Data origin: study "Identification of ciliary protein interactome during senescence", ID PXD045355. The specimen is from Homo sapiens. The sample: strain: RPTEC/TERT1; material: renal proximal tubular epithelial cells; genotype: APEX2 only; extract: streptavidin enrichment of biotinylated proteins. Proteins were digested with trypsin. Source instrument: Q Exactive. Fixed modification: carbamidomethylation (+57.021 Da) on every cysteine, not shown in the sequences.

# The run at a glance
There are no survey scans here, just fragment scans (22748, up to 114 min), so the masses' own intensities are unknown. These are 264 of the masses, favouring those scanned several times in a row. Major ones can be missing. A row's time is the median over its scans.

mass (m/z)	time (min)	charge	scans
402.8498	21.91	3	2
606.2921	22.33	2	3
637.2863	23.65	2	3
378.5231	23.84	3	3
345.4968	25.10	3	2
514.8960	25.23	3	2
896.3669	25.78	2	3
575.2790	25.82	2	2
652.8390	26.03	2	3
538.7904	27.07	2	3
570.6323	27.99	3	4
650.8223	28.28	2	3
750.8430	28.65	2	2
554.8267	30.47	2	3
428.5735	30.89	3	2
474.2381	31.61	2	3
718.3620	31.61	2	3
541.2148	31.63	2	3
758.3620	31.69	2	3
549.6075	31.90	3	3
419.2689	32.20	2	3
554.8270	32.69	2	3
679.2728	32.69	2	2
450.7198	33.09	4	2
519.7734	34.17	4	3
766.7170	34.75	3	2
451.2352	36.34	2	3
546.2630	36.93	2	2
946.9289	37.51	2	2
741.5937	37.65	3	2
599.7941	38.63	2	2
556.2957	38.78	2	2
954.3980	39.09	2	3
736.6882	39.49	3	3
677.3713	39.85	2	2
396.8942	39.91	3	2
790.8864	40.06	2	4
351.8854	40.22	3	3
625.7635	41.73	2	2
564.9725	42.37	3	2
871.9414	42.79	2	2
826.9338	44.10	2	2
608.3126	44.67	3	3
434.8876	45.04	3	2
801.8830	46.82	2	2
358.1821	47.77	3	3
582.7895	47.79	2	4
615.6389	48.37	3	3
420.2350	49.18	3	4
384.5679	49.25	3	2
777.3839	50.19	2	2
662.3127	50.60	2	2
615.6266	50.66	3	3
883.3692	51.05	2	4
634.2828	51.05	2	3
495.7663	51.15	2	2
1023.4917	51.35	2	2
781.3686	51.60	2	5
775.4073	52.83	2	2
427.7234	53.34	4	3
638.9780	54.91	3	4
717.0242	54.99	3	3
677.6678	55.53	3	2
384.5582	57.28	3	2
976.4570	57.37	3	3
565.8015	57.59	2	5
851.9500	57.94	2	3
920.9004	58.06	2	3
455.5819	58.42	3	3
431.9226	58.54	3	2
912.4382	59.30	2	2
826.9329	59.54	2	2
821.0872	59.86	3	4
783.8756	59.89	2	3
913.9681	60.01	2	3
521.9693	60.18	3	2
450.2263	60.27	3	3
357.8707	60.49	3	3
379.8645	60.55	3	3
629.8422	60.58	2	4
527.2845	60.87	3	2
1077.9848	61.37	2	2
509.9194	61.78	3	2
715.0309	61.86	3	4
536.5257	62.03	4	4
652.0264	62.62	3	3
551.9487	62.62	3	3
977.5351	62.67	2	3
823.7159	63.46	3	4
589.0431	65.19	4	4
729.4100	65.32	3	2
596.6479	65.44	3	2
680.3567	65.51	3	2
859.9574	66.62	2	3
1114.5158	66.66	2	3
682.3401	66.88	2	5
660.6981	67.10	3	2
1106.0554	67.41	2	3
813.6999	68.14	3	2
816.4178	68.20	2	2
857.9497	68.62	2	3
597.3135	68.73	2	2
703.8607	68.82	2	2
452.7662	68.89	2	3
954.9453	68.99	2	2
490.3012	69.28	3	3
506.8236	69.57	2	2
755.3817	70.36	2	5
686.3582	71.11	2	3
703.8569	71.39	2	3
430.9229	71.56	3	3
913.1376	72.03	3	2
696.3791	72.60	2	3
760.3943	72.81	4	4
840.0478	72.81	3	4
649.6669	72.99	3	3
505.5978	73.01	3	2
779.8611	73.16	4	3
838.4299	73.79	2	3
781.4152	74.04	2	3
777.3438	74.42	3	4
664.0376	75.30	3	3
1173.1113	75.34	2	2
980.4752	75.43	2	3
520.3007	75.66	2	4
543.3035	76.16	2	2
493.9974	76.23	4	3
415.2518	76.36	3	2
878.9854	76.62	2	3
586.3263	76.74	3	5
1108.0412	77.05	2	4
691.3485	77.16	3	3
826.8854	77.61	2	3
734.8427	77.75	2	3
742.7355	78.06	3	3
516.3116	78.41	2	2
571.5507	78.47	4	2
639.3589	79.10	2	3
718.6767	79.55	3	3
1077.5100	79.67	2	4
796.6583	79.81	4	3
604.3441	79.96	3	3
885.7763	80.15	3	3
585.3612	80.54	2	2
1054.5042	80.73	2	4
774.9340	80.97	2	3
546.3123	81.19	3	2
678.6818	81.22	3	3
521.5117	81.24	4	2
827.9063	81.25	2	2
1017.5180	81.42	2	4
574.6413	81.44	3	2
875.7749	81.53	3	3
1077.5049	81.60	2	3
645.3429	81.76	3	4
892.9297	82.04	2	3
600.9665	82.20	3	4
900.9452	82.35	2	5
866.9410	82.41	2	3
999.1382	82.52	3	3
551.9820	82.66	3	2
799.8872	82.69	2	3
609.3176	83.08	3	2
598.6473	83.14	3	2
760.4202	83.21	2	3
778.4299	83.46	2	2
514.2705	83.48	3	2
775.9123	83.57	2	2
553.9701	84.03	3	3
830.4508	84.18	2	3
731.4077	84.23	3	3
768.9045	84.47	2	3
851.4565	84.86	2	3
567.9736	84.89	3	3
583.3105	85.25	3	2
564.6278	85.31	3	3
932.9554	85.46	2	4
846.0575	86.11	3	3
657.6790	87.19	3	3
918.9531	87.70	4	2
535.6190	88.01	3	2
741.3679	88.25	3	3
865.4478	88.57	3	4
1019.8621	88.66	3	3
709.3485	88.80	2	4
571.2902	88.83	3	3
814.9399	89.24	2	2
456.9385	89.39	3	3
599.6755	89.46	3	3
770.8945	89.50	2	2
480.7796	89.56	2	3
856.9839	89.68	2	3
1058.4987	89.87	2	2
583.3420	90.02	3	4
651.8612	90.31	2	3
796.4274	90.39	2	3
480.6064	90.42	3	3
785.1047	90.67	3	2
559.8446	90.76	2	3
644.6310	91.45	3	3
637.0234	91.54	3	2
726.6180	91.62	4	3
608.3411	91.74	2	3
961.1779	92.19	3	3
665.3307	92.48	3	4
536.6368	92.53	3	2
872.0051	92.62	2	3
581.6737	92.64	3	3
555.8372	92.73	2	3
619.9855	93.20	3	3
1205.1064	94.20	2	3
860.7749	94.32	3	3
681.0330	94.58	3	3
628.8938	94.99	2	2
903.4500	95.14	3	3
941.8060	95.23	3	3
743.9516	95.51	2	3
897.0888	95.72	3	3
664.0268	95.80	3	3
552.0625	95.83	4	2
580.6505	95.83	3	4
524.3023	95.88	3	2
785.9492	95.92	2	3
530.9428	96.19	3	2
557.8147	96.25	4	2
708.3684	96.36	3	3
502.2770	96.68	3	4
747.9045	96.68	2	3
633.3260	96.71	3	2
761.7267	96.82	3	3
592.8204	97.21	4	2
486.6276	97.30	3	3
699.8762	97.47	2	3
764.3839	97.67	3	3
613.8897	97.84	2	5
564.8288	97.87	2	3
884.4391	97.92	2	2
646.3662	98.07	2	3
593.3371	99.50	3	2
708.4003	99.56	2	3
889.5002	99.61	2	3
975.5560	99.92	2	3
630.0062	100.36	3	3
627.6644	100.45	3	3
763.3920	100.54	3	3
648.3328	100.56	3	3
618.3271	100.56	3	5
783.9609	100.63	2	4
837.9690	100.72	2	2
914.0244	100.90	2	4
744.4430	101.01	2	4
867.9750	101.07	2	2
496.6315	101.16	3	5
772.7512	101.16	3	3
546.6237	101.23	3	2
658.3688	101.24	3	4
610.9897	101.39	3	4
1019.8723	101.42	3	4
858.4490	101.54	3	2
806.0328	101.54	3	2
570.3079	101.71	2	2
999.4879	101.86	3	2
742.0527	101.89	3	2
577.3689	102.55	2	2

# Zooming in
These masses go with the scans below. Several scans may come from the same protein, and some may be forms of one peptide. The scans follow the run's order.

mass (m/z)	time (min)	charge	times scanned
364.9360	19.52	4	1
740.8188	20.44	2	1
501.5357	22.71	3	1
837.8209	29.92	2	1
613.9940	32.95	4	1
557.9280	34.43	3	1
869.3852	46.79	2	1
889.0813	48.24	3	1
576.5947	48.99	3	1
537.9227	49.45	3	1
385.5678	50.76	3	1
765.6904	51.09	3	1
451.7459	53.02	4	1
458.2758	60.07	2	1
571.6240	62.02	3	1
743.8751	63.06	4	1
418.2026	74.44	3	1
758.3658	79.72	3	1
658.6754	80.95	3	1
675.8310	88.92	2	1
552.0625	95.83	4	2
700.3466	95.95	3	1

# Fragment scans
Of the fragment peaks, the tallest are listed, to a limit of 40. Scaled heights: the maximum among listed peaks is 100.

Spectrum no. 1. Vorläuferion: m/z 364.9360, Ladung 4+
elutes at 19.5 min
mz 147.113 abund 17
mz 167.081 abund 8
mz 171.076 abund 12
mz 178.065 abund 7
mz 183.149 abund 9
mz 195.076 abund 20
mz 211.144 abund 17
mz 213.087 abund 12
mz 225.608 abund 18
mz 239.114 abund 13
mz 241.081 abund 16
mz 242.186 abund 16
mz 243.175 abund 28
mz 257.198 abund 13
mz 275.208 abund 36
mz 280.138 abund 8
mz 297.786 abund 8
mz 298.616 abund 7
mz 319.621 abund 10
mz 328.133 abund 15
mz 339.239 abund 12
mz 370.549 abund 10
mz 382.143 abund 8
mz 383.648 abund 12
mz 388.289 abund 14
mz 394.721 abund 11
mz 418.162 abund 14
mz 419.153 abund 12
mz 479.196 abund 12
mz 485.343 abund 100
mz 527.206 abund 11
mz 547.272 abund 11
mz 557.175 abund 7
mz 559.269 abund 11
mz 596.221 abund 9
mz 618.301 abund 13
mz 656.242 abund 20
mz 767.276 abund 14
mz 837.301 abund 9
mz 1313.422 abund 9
Peptide matches:
* QETHCQSTPLKK	90%
Identified fragments:
| m/z | ion |
|---|---|
| 147.113 | y1 |
| 183.149 | PL-CO internal |
| 211.144 | PL internal |
| 239.114 | TH internal |
| 241.081 | b2-NH3 |
| 242.186 | LK internal |
| 243.175 | y4++ |
| 257.198 | y2-H2O |
| 275.208 | y2 |
| 319.621 | b5-H2O++ |
| 339.239 | PLK internal |
| 383.648 | b6-H2O++ |
| 388.289 | y3 |
| 485.343 | y4 |
| 656.242 | b5 |
| 767.276 | b6-NH3 |

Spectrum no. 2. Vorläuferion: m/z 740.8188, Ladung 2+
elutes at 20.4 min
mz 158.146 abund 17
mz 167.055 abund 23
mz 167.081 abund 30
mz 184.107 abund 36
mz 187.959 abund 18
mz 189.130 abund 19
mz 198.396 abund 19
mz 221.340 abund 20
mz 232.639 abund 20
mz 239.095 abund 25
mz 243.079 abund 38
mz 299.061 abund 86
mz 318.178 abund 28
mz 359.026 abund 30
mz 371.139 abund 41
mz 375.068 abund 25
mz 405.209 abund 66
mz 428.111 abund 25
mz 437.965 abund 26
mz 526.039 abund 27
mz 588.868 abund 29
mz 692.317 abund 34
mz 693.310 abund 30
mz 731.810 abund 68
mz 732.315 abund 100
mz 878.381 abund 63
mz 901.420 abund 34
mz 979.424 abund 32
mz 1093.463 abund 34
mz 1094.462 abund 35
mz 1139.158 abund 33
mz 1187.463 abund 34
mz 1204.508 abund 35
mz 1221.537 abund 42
Peptide matches:
* QMQNTGESEASGNK	99%
Identified fragments:
| m/z | ion |
|---|---|
| 243.079 | b2-NH3 |
| 318.178 | y3 |
| 371.139 | b3-NH3 |
| 405.209 | y4 |
| 692.317 | y7 |
| 731.810 | parent-H2O++ |
| 732.315 | parent-NH3++ |
| 878.381 | y9 |
| 979.424 | y10 |
| 1093.463 | y11 |
| 1094.462 | y11 isotope |
| 1204.508 | y12-NH3 |
| 1221.537 | y12 |

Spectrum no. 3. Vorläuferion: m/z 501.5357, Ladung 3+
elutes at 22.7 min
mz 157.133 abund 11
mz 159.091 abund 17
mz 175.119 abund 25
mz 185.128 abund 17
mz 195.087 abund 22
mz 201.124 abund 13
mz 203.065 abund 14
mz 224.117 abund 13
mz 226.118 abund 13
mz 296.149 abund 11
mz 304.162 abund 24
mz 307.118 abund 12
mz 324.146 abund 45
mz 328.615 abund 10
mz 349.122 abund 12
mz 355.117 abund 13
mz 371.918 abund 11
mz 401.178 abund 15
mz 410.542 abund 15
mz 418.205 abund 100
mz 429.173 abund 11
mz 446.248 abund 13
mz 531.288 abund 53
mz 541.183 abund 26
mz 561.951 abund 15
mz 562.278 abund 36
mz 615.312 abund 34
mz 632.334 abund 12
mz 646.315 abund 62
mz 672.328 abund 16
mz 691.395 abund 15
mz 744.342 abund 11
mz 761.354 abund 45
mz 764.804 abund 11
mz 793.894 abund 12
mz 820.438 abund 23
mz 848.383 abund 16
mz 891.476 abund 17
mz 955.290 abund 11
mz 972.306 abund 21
Peptide matches:
* CGHGENSDDLNER	99%
Identified fragments:
| m/z | ion |
|---|---|
| 175.119 | y1 |
| 195.087 | GH internal |
| 203.065 | SD internal |
| 304.162 | y2 |
| 355.117 | b3 |
| 401.178 | y3-NH3 |
| 418.205 | y3 |
| 531.288 | y4 |
| 541.183 | b5 |
| 646.315 | y5 |
| 955.290 | b9-NH3 |
| 972.306 | b9 |

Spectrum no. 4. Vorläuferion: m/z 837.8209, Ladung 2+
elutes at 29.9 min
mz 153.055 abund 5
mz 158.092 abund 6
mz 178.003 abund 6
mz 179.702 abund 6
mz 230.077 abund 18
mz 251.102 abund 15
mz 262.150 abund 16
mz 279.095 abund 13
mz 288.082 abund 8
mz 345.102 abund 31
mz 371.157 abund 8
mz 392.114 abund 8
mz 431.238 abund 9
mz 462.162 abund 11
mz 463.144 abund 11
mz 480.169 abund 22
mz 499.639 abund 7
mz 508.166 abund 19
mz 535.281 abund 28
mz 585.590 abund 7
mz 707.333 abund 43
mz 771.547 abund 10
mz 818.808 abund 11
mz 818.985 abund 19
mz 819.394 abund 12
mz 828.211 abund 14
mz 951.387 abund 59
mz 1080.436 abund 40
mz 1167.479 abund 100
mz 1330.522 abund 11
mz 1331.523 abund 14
Peptide matches:
* GGDDYSEDEGDSSVSR	99%
Identified fragments:
| m/z | ion |
|---|---|
| 158.092 | y1-NH3 |
| 230.077 | b3 |
| 251.102 | YS internal |
| 262.150 | y2 |
| 279.095 | DY internal |
| 288.082 | GDD internal |
| 345.102 | b4 |
| 480.169 | a5 |
| 508.166 | b5 |
| 535.281 | y5 |
| 707.333 | y7 |
| 951.387 | y9 |
| 1080.436 | y10 |
| 1167.479 | y11 |
| 1330.522 | y12 |
| 1331.523 | y12 isotope |

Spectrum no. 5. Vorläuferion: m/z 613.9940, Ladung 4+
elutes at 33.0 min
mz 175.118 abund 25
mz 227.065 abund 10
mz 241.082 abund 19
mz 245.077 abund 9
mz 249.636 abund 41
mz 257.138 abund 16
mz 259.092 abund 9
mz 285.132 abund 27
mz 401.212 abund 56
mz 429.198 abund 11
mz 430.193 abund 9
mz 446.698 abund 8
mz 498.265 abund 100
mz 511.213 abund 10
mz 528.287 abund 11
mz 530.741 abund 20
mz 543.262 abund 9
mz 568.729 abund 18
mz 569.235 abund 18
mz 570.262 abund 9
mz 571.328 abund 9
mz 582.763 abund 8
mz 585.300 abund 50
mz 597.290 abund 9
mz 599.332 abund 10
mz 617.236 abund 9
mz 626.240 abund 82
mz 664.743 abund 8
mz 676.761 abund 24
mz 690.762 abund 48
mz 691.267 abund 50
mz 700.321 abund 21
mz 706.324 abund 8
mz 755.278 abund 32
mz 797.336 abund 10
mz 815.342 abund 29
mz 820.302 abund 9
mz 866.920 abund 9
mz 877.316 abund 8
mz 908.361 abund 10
Peptide matches:
* HFFHHADEDDEEEDDSPPER	99%
Identified fragments:
| m/z | ion |
|---|---|
| 175.118 | y1 |
| 227.065 | DE-H2O internal |
| 241.082 | EE-H2O internal |
| 245.077 | DE internal |
| 249.636 | y4++ |
| 257.138 | a2 |
| 259.092 | EE internal |
| 285.132 | b2 |
| 401.212 | y3 |
| 446.698 | b7++ |
| 498.265 | y4 |
| 511.213 | b8++ |
| 568.729 | b9++ |
| 569.235 | b9++ isotope |
| 585.300 | y5 |
| 617.236 | b10-H2O++ |
| 626.240 | b10++ |
| 690.762 | b11++ |
| 691.267 | b11++ isotope |
| 700.321 | y6 |
| 706.324 | b5 |
| 755.278 | b12++ |
| 797.336 | y7-H2O |
| 815.342 | y7 |
| 877.316 | b14++ |

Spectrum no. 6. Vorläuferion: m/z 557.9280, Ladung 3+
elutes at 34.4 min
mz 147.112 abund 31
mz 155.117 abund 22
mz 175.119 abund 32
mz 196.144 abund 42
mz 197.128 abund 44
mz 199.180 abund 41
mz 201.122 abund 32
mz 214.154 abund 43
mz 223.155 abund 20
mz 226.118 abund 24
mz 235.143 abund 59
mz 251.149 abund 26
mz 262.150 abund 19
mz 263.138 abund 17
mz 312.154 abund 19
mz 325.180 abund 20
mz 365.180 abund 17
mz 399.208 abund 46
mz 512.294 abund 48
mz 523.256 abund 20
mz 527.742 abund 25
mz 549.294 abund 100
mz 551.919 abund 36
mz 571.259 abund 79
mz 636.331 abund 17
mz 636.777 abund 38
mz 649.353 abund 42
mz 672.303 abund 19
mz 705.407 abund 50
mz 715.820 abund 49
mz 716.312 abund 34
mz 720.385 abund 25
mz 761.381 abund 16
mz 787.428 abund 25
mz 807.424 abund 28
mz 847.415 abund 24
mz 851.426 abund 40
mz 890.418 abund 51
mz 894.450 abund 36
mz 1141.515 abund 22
Peptide matches:
* QLSAMSCSSAHLHSR	99%
Identified fragments:
| m/z | ion |
|---|---|
| 175.119 | y1 |
| 201.122 | LS internal |
| 214.154 | a2 |
| 223.155 | HL-CO internal |
| 251.149 | HL internal |
| 262.150 | y2 |
| 312.154 | b3-NH3 |
| 325.180 | y5++ |
| 399.208 | y3 |
| 512.294 | y4 |
| 527.742 | y9++ |
| 551.919 | parent-H2O+++ |
| 571.259 | y10++ |
| 636.777 | y11++ |
| 649.353 | y5 |
| 672.303 | y12++ |
| 715.820 | y13++ |
| 720.385 | y6 |
| 807.424 | y7 |
| 894.450 | y8 |
| 1141.515 | y10 |

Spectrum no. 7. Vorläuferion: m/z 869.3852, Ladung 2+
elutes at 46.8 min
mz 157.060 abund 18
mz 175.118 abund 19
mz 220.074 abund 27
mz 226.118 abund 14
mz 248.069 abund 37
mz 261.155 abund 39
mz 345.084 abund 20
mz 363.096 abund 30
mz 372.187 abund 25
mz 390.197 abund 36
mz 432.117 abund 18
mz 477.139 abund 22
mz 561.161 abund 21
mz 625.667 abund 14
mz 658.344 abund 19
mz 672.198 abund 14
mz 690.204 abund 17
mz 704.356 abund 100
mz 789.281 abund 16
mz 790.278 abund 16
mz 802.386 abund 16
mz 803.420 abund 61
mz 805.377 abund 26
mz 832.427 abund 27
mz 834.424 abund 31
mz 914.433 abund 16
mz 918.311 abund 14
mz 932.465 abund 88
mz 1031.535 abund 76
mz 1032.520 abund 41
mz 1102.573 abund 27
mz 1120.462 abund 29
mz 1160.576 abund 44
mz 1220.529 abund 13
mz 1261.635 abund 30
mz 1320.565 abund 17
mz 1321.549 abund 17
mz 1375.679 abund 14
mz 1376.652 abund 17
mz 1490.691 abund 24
Peptide matches:
* CSDNTEVEVSNLENK	99%
Identified fragments:
| m/z | ion |
|---|---|
| 220.074 | a2 |
| 248.069 | b2 |
| 261.155 | y2 |
| 345.084 | b3-H2O |
| 363.096 | b3 |
| 372.187 | y3-H2O |
| 390.197 | y3 |
| 477.139 | b4 |
| 561.161 | b5-NH3 |
| 690.204 | b6-NH3 |
| 704.356 | y6 |
| 803.420 | y7 |
| 918.311 | b8-NH3 |
| 932.465 | y8 |
| 1031.535 | y9 |
| 1160.576 | y10 |
| 1261.635 | y11 |
| 1375.679 | y12 |
| 1490.691 | y13 |

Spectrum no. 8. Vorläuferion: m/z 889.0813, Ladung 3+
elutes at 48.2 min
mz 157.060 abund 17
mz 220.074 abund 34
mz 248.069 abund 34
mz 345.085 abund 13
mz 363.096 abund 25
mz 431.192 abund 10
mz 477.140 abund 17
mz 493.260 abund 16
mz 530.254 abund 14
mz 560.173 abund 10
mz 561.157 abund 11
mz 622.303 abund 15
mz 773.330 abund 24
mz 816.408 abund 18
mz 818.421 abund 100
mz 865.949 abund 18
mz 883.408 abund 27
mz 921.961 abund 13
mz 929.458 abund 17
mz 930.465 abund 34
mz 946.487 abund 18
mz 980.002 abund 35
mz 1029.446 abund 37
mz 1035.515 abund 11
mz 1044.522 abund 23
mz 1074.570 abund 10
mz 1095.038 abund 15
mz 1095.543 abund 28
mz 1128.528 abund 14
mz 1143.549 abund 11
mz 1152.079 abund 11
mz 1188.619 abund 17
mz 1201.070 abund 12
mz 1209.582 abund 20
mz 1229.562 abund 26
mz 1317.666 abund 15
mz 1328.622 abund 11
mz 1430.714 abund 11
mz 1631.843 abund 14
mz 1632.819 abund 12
Compared with scan 7, this peptide measures about 927.47 Da heavier. Shared peaks include scan 7's b2, b3 and b4. Shifted by that mass: that scan's y2 to 1188.619 (y11 here), y3 to 1317.666 (y12 here), y6 to 1631.843 (y15 here).
Peptide matches:
* CSDNTEVEVSNLENKQPVESTSAK	99%
Identified fragments:
| m/z | ion |
|---|---|
| 220.074 | a2 |
| 248.069 | b2 |
| 345.085 | b3-H2O |
| 363.096 | b3 |
| 477.140 | b4 |
| 493.260 | y5 |
| 560.173 | b5-H2O |
| 561.157 | b5-NH3 |
| 622.303 | y6 |
| 816.408 | y15++ |
| 818.421 | y8 |
| 865.949 | y16++ |
| 883.408 | parent-NH3+++ |
| 921.961 | y17-NH3++ |
| 929.458 | y9-NH3 |
| 930.465 | y17++ |
| 946.487 | y9 |
| 980.002 | y18++ |
| 1035.515 | y19-H2O++ |
| 1044.522 | y19++ |
| 1074.570 | y10 |
| 1095.038 | y20++ |
| 1095.543 | y20++ isotope |
| 1143.549 | y21-NH3++ |
| 1152.079 | y21++ |
| 1188.619 | y11 |
| 1201.070 | y22-NH3++ |
| 1209.582 | y22++ |
| 1317.666 | y12 |
| 1631.843 | y15 |

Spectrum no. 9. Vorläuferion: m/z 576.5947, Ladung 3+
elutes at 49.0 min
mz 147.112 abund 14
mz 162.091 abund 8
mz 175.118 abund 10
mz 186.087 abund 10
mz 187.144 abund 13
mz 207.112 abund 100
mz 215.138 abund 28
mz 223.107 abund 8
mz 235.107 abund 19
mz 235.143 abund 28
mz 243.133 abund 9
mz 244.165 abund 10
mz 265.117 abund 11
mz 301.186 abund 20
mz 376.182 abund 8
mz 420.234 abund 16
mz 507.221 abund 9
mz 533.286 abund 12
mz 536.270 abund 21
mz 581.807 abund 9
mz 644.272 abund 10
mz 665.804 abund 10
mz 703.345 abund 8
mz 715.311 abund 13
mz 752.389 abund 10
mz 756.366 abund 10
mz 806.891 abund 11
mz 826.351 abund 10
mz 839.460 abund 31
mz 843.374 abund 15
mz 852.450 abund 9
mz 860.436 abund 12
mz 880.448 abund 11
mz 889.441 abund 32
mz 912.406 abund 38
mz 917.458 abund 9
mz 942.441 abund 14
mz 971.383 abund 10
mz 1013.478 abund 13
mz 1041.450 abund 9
Peptide matches:
* SFYSTEAVQAHMNDK	99%
Identified fragments:
| m/z | ion |
|---|---|
| 147.112 | y1 |
| 207.112 | a2 |
| 235.107 | b2 |
| 376.182 | y3 |
| 507.221 | y4 |
| 665.804 | y12++ |
| 715.311 | y6 |
| 826.351 | y7-NH3 |
| 843.374 | y7 |
| 942.441 | y8 |
| 1013.478 | y9 |

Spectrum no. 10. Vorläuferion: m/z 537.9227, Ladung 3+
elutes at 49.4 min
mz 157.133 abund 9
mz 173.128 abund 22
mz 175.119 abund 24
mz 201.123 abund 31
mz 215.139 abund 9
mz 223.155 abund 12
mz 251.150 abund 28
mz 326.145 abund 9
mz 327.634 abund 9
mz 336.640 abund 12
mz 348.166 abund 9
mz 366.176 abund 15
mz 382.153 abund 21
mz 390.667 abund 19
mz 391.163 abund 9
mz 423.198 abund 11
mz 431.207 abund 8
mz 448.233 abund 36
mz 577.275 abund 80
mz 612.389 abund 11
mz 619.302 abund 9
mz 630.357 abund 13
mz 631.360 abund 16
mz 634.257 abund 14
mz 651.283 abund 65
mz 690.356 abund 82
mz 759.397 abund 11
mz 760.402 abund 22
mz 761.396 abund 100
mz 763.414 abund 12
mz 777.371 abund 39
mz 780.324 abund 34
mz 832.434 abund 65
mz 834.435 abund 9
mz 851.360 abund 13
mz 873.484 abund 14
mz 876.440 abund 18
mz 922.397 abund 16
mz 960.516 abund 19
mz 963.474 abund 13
Peptide matches:
* HLDGNNEAALECLR	99%
Identified fragments:
| m/z | ion |
|---|---|
| 175.119 | y1 |
| 223.155 | a2 |
| 251.150 | b2 |
| 326.145 | b6++ |
| 348.166 | b3-H2O |
| 366.176 | b3 |
| 382.153 | b7-NH3++ |
| 390.667 | b7++ |
| 423.198 | b4 |
| 431.207 | y3-NH3 |
| 448.233 | y3 |
| 577.275 | y4 |
| 634.257 | b6-NH3 |
| 651.283 | b6 |
| 690.356 | y5 |
| 761.396 | y6 |
| 780.324 | b7 |
| 832.434 | y7 |
| 851.360 | b8 |
| 922.397 | b9 |

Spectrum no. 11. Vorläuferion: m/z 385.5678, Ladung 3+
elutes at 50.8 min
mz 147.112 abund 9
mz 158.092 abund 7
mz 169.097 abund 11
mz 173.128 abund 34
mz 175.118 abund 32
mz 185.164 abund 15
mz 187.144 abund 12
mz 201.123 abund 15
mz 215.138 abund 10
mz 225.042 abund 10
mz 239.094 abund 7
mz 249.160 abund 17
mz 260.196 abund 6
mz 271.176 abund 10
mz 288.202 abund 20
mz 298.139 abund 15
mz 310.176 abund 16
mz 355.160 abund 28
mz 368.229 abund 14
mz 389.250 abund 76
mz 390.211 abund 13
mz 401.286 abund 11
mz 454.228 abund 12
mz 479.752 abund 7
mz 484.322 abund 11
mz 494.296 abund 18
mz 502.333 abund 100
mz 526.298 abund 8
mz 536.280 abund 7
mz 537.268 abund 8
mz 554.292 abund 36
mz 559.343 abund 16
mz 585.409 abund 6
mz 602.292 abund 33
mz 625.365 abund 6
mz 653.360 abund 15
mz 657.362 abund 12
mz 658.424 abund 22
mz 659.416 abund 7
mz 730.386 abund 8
Peptide matches:
* KAPAEGVLTLR	99%
Identified fragments:
| m/z | ion |
|---|---|
| 158.092 | y1-NH3 |
| 169.097 | AP internal |
| 175.118 | y1 |
| 187.144 | LT-CO internal |
| 215.138 | LT internal |
| 271.176 | y2-NH3 |
| 288.202 | y2 |
| 298.139 | PAE internal |
| 355.160 | PAEG internal |
| 368.229 | b4 |
| 389.250 | y3 |
| 454.228 | PAEGV internal |
| 484.322 | y4-H2O |
| 502.333 | y4 |
| 526.298 | a6 |
| 536.280 | b6-H2O |
| 537.268 | b6-NH3 |
| 554.292 | b6 |
| 625.365 | a7 |
| 653.360 | b7 |
| 658.424 | y6 |

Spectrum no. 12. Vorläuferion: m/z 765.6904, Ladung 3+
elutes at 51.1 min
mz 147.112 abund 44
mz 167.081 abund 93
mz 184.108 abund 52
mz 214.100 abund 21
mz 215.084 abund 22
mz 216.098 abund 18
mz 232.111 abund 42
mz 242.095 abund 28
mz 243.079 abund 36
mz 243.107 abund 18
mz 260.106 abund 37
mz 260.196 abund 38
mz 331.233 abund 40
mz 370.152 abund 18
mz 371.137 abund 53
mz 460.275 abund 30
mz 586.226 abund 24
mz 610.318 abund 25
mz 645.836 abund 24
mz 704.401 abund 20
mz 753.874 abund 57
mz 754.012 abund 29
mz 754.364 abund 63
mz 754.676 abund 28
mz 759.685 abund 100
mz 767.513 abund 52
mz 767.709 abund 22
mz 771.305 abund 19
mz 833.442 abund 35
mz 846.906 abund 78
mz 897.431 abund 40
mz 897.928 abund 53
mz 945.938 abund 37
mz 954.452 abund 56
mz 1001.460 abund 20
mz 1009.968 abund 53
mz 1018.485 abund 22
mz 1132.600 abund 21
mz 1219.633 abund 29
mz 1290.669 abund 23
Peptide matches:
* QMQNTGESEASGNKEMIEALK	99%
Identified fragments:
| m/z | ion |
|---|---|
| 147.112 | y1 |
| 216.098 | NT internal |
| 232.111 | a2 |
| 242.095 | b2-H2O |
| 243.079 | b2-NH3 |
| 243.107 | QN internal |
| 260.106 | b2 |
| 260.196 | y2 |
| 331.233 | y3 |
| 370.152 | b3-H2O |
| 371.137 | b3-NH3 |
| 460.275 | y4 |
| 586.226 | b5-NH3 |
| 610.318 | y11++ |
| 645.836 | y12++ |
| 704.401 | y6 |
| 753.874 | y14++ |
| 759.685 | parent-H2O+++ |
| 771.305 | b7-H2O |
| 833.442 | y7 |
| 846.906 | y16++ |
| 897.431 | y17++ |
| 897.928 | y17++ isotope |
| 945.938 | y18-NH3++ |
| 954.452 | y18++ |
| 1009.968 | y19-NH3++ |
| 1018.485 | y19++ |
| 1132.600 | y10 |
| 1219.633 | y11 |
| 1290.669 | y12 |

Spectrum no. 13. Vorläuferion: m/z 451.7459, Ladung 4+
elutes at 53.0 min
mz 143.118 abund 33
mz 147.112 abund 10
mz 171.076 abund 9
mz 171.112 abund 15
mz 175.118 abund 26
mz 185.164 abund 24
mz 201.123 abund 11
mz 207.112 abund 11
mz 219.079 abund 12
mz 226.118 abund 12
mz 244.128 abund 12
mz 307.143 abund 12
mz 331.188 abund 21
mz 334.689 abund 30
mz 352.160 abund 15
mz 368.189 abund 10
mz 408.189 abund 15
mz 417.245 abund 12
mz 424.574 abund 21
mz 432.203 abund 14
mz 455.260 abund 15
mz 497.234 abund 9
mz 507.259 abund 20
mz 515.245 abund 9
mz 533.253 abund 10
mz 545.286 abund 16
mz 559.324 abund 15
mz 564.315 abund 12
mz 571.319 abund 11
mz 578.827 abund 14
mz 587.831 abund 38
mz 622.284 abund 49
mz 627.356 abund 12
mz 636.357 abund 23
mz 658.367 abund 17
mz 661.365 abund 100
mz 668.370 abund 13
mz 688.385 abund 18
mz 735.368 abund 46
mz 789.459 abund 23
Peptide matches:
* DKSTTPGGTGIKPFLER	99%
Identified fragments:
| m/z | ion |
|---|---|
| 143.118 | GI-CO internal |
| 171.112 | GI internal |
| 175.118 | y1 |
| 226.118 | b2-H2O |
| 244.128 | b2 |
| 307.143 | b6-NH3++ |
| 331.188 | y5++ |
| 417.245 | y3 |
| 424.574 | y12+++ |
| 432.203 | b4 |
| 515.245 | b5-H2O |
| 533.253 | b5 |
| 559.324 | y10++ |
| 564.315 | y4 |
| 578.827 | y11-H2O++ |
| 587.831 | y11++ |
| 627.356 | y12-H2O++ |
| 636.357 | y12++ |
| 661.365 | y5 |
| 789.459 | y6 |

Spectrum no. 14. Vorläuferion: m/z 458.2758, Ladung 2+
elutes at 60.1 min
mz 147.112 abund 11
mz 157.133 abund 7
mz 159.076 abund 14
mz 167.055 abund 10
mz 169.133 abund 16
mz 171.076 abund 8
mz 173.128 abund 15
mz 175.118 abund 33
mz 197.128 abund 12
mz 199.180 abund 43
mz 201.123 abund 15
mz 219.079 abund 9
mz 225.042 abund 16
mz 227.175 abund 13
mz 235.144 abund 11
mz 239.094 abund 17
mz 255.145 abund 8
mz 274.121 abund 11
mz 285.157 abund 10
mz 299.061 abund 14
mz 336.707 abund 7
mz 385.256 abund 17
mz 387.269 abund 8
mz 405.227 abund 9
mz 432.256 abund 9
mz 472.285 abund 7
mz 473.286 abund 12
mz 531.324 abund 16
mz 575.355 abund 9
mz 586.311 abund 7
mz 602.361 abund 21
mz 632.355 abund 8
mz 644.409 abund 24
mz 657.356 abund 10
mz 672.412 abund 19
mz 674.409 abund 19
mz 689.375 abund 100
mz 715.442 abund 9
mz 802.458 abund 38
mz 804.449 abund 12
Peptide matches:
* ILGNIVMR	99%
Identified fragments:
| m/z | ion |
|---|---|
| 175.118 | y1 |
| 199.180 | a2 |
| 227.175 | b2 |
| 285.157 | LGN internal |
| 405.227 | y3 |
| 632.355 | y5 |
| 689.375 | y6 |
| 802.458 | y7 |

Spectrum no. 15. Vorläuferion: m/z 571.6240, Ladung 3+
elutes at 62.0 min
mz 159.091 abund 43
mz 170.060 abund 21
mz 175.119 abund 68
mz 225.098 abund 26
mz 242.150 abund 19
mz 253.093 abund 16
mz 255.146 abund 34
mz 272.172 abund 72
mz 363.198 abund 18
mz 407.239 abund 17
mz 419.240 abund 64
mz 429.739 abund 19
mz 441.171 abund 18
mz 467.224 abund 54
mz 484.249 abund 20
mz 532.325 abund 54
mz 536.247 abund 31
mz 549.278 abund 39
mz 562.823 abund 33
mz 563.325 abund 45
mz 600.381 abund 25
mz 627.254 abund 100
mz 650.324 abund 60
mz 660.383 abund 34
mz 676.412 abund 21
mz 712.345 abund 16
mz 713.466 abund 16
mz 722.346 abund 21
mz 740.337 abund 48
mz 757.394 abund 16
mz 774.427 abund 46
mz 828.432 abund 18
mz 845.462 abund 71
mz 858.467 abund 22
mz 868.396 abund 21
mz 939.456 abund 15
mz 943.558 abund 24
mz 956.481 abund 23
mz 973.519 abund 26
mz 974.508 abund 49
Peptide matches:
* HSLECIQANQIFPR	99%
Identified fragments:
| m/z | ion |
|---|---|
| 175.119 | y1 |
| 225.098 | b2 |
| 242.150 | IQ internal |
| 255.146 | y2-NH3 |
| 272.172 | y2 |
| 419.240 | y3 |
| 467.224 | b4 |
| 532.325 | y4 |
| 627.254 | b5 |
| 660.383 | y5 |
| 712.345 | b12-H2O++ |
| 740.337 | b6 |
| 757.394 | y6-NH3 |
| 774.427 | y6 |
| 828.432 | y7-NH3 |
| 845.462 | y7 |
| 868.396 | b7 |
| 973.519 | y8 |

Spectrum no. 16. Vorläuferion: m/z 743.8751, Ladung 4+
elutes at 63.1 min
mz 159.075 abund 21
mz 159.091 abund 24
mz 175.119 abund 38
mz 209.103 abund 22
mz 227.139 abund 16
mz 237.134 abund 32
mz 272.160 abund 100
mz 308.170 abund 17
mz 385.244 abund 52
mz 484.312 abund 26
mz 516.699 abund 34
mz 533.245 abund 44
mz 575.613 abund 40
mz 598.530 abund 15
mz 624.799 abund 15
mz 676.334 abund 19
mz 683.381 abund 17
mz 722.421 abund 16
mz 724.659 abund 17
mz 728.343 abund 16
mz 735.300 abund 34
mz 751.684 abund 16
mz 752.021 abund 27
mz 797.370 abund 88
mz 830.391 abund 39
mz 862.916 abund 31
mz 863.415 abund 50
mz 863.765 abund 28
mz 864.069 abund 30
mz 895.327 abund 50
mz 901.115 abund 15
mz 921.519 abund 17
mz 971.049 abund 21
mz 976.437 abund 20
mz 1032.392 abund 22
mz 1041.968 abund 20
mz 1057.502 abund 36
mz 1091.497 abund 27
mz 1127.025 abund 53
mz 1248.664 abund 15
Peptide matches:
* SALLVVHAVDQDQRPVLVHCSDGWDR	99%
Identified fragments:
| m/z | ion |
|---|---|
| 159.075 | b2 |
| 159.091 | imm W |
| 175.119 | y1 |
| 209.103 | HA internal |
| 237.134 | VH internal |
| 272.160 | b3 |
| 308.170 | VHA internal |
| 385.244 | b4 |
| 484.312 | b5 |
| 516.699 | y8++ |
| 533.245 | y4 |
| 575.613 | y14+++ |
| 735.300 | y6 |
| 751.684 | y19+++ |
| 752.021 | y19+++ isotope |
| 797.370 | y20+++ |
| 830.391 | y21+++ |
| 862.916 | y14++ |
| 863.415 | y22+++ |
| 895.327 | y7 |
| 901.115 | y23+++ |
| 921.519 | b17++ |
| 971.049 | b18++ |
| 1032.392 | y8 |
| 1041.968 | y17++ |
| 1091.497 | y18++ |
| 1127.025 | y19++ |
| 1248.664 | b12 |

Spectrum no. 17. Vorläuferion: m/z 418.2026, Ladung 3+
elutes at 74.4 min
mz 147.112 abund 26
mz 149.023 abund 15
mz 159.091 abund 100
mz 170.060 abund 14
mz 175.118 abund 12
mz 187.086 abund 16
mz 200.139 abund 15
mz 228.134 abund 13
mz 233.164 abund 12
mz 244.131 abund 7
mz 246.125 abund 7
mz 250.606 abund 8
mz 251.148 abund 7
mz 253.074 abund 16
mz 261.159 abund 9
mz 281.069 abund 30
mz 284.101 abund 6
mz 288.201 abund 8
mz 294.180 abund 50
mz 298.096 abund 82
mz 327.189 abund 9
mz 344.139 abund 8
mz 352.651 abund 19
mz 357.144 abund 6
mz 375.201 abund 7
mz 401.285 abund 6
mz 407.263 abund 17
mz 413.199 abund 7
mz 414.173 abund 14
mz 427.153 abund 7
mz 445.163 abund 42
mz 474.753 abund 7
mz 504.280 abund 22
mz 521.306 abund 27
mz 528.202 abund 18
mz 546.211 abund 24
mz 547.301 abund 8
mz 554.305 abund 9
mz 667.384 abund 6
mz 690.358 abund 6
Peptide matches:
* CHFTWNLFK	99%
Identified fragments:
| m/z | ion |
|---|---|
| 147.112 | y1 |
| 159.091 | imm W |
| 200.139 | NL-CO internal |
| 228.134 | NL internal |
| 261.159 | y4++ |
| 294.180 | y2 |
| 298.096 | b2 |
| 375.201 | NLF internal |
| 407.263 | y3 |
| 427.153 | b3-H2O |
| 445.163 | b3 |
| 504.280 | y4-NH3 |
| 521.306 | y4 |
| 528.202 | b4-H2O |
| 546.211 | b4 |
| 690.358 | y5-NH3 |

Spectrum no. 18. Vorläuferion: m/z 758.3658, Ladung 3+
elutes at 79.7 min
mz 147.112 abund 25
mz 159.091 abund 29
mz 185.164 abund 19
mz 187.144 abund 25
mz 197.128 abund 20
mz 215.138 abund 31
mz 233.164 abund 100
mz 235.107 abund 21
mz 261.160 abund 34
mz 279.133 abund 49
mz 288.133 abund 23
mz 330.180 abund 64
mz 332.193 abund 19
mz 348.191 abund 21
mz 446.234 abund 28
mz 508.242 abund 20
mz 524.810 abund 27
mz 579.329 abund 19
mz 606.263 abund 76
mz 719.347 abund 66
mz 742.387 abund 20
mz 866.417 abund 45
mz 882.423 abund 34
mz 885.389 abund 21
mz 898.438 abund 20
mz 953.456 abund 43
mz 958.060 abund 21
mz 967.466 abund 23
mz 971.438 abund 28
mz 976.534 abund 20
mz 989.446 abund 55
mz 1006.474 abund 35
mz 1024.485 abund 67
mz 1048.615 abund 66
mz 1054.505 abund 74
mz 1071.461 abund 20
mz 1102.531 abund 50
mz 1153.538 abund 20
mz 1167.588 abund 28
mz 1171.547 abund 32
Peptide matches:
* LVQHTYSCLFGTFLCNNAK	99%
Identified fragments:
| m/z | ion |
|---|---|
| 147.112 | y1 |
| 185.164 | a2 |
| 233.164 | LF-CO internal |
| 261.160 | LF internal |
| 332.193 | y3 |
| 446.234 | y4 |
| 579.329 | b5 |
| 606.263 | y5 |
| 719.347 | y6 |
| 742.387 | b6 |
| 866.417 | y7 |
| 967.466 | y8 |
| 989.446 | b8 |
| 1006.474 | y9-H2O |
| 1024.485 | y9 |
| 1102.531 | b9 |
| 1153.538 | y10-H2O |
| 1171.547 | y10 |

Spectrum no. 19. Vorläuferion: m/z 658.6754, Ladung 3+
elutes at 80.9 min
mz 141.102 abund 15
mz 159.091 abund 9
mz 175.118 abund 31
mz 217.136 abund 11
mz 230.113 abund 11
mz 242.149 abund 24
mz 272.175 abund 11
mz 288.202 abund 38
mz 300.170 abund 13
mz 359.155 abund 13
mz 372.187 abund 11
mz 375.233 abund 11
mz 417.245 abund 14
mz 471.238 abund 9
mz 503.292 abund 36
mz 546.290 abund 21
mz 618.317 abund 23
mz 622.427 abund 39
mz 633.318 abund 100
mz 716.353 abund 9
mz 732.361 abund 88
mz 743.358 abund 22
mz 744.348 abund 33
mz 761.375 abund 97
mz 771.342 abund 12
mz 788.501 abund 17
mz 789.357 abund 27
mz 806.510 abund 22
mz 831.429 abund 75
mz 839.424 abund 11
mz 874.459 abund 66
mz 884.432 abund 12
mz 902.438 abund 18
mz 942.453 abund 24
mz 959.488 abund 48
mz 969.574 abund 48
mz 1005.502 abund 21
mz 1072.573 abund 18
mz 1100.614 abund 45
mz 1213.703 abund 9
Peptide matches:
* IWTQEMLLQVNDQSLR	99%
Identified fragments:
| m/z | ion |
|---|---|
| 159.091 | imm W |
| 175.118 | y1 |
| 230.113 | TQ internal |
| 242.149 | LQ internal |
| 272.175 | a2 |
| 288.202 | y2 |
| 300.170 | b2 |
| 359.155 | TQE internal |
| 375.233 | y3 |
| 471.238 | y8-H2O++ |
| 503.292 | y4 |
| 618.317 | y5 |
| 732.361 | y6 |
| 771.342 | b6-H2O |
| 789.357 | b6 |
| 831.429 | y7 |
| 884.432 | b7-H2O |
| 902.438 | b7 |
| 942.453 | y8-NH3 |
| 959.488 | y8 |
| 1072.573 | y9 |

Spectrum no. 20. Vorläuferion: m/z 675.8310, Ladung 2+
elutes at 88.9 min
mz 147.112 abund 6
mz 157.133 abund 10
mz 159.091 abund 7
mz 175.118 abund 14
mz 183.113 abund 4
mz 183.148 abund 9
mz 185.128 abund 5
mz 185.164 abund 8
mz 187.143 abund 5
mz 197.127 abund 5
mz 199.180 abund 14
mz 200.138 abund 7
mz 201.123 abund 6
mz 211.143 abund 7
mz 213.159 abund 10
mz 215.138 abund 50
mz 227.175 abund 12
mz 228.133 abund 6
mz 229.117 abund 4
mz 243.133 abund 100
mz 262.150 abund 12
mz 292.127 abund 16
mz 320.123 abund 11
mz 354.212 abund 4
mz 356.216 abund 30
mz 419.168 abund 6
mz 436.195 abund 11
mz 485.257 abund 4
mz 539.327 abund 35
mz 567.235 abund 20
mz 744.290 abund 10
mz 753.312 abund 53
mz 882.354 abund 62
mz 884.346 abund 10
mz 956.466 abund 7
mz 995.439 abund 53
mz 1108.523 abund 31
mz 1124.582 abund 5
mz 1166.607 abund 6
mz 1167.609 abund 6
Peptide matches:
* LEILEWMCTR	99%
Identified fragments:
| m/z | ion |
|---|---|
| 159.091 | imm W |
| 175.118 | y1 |
| 199.180 | IL-CO internal |
| 215.138 | a2 |
| 227.175 | IL internal |
| 243.133 | b2 |
| 356.216 | b3 |
| 419.168 | y3-NH3 |
| 436.195 | y3 |
| 485.257 | EILE internal |
| 567.235 | y4 |
| 753.312 | y5 |
| 882.354 | y6 |
| 995.439 | y7 |
| 1108.523 | y8 |

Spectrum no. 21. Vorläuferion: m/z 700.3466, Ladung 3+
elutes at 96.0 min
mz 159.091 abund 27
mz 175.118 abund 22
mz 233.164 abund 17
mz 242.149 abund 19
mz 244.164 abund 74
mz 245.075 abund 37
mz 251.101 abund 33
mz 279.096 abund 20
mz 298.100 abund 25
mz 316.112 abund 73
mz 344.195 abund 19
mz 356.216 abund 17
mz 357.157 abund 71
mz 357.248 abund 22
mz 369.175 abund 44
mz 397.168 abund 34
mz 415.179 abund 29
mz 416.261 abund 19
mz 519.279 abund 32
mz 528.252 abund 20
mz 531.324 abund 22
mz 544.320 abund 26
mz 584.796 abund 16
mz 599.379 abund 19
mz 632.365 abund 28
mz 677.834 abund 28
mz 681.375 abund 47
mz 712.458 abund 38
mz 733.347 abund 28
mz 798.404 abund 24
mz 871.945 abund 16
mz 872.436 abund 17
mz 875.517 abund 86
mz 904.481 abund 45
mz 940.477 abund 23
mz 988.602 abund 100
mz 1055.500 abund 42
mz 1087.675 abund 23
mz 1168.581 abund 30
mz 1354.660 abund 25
Peptide matches:
* CPVFLQWLDCVHQLQR	99%
Identified fragments:
| m/z | ion |
|---|---|
| 159.091 | imm W |
| 175.118 | y1 |
| 344.195 | PVF internal |
| 357.157 | b3 |
| 416.261 | y3 |
| 528.252 | y8++ |
| 544.320 | y4 |
| 584.796 | y9++ |
| 677.834 | y10++ |
| 681.375 | y5 |
| 733.347 | y11-NH3++ |
| 798.404 | y12++ |
| 871.945 | y13++ |
| 940.477 | y7 |
| 1055.500 | y8 |
| 1168.581 | y9 |
| 1354.660 | y10 |

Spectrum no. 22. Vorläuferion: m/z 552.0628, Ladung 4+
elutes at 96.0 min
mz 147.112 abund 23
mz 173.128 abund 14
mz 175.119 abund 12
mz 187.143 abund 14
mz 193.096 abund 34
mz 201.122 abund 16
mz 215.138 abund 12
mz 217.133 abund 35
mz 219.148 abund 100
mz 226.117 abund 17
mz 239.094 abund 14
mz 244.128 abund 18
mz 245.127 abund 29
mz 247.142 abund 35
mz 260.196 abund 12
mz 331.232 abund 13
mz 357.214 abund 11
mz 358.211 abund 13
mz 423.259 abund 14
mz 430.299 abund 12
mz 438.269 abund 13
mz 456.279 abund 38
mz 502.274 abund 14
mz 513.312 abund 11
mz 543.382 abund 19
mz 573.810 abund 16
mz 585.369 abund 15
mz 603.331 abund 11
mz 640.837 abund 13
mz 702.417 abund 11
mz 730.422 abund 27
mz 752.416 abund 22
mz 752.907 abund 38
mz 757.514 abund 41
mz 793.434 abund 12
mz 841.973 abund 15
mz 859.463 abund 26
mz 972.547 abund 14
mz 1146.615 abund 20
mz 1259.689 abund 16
Peptide matches:
* FVLDKVPFLSSLEGHIYLK	99%
Identified fragments:
| m/z | ion |
|---|---|
| 147.112 | y1 |
| 173.128 | LS-CO internal |
| 201.122 | LS internal |
| 217.133 | PF-CO internal |
| 219.148 | a2 |
| 244.128 | DK internal |
| 245.127 | PF internal |
| 247.142 | b2 |
| 260.196 | y2 |
| 357.214 | LDK internal |
| 358.211 | PFL internal |
| 423.259 | y3 |
| 456.279 | VLDK internal |
| 573.810 | y10++ |
| 702.417 | b6 |
| 730.422 | y6 |
| 752.416 | y13++ |
| 793.434 | y14-NH3++ |
| 859.463 | y7 |
| 972.547 | y8 |
| 1146.615 | y10 |
| 1259.689 | y11 |

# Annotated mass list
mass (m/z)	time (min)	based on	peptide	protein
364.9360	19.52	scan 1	QETHCQSTPLKK	ANLN
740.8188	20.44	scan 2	QMQNTGESEASGNK	IFIT3
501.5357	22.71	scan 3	CGHGENSDDLNER	MTMR3
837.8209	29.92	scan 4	GGDDYSEDEGDSSVSR	HAUS7
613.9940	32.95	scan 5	HFFHHADEDDEEEDDSPPER	PPIP5K2
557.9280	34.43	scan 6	QLSAMSCSSAHLHSR	MTMR3
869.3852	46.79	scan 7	CSDNTEVEVSNLENK	ANLN
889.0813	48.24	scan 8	CSDNTEVEVSNLENKQPVESTSAK	ANLN
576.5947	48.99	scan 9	SFYSTEAVQAHMNDK	ZNF622
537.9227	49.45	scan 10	HLDGNNEAALECLR	IFIT3
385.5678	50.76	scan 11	KAPAEGVLTLR	EPS8L2
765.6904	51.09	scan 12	QMQNTGESEASGNKEMIEALK	IFIT3
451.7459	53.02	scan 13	DKSTTPGGTGIKPFLER	ANLN
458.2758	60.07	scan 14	ILGNIVMR	PPIP5K2
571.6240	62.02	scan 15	HSLECIQANQIFPR	MTMR3
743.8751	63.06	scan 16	SALLVVHAVDQDQRPVLVHCSDGWDR	MTMR3
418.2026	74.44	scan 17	CHFTWNLFK	IFIT3
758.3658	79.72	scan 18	LVQHTYSCLFGTFLCNNAK	MTMR3
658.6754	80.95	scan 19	IWTQEMLLQVNDQSLR	EPS8L2
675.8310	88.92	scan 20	LEILEWMCTR	HAUS7
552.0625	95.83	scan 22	FVLDKVPFLSSLEGHIYLK	ANLN
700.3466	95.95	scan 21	CPVFLQWLDCVHQLQR	MTMR3

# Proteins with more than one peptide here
- Scans 1, 7, 8, 13 and 22: 5 peptides of Anillin (ANLN, Q9NQW6). These scans cover residues 71-94, 360-376, 465-476 and 957-975 of its 1124 residues.
- Scans 2, 10, 12 and 17: 4 peptides of Interferon-induced protein with tetratricopeptide repeats 3 (IFIT3, O14879). These scans cover residues 18-26, 62-75 and 291-311 of its 490 residues.
- Scans 3, 6, 15, 16, 18 and 21: 6 peptides of Phosphatidylinositol-3,5-bisphosphate 3-phosphatase MTMR3 (MTMR3, Q13615). These scans cover residues 7-20, 394-419, 460-488, 504-522 and 973-987 of its 1198 residues.
- Scans 4 and 20: 2 peptides of HAUS augmin-like complex subunit 7 (HAUS7, Q99871). These scans cover residues 11-26 and 66-75 of its 358 residues.
- Scans 5 and 14: 2 peptides of Inositol hexakisphosphate and diphosphoinositol-pentakisphosphate kinase 2 (PPIP5K2, O43314). These scans cover residues 23-42 and 341-348 of its 1243 residues.
- Scans 11 and 19: 2 peptides of Epidermal growth factor receptor kinase substrate 8-like protein 2 (EPS8L2, Q9H6S3). These scans cover residues 87-102 and 295-305 of its 715 residues.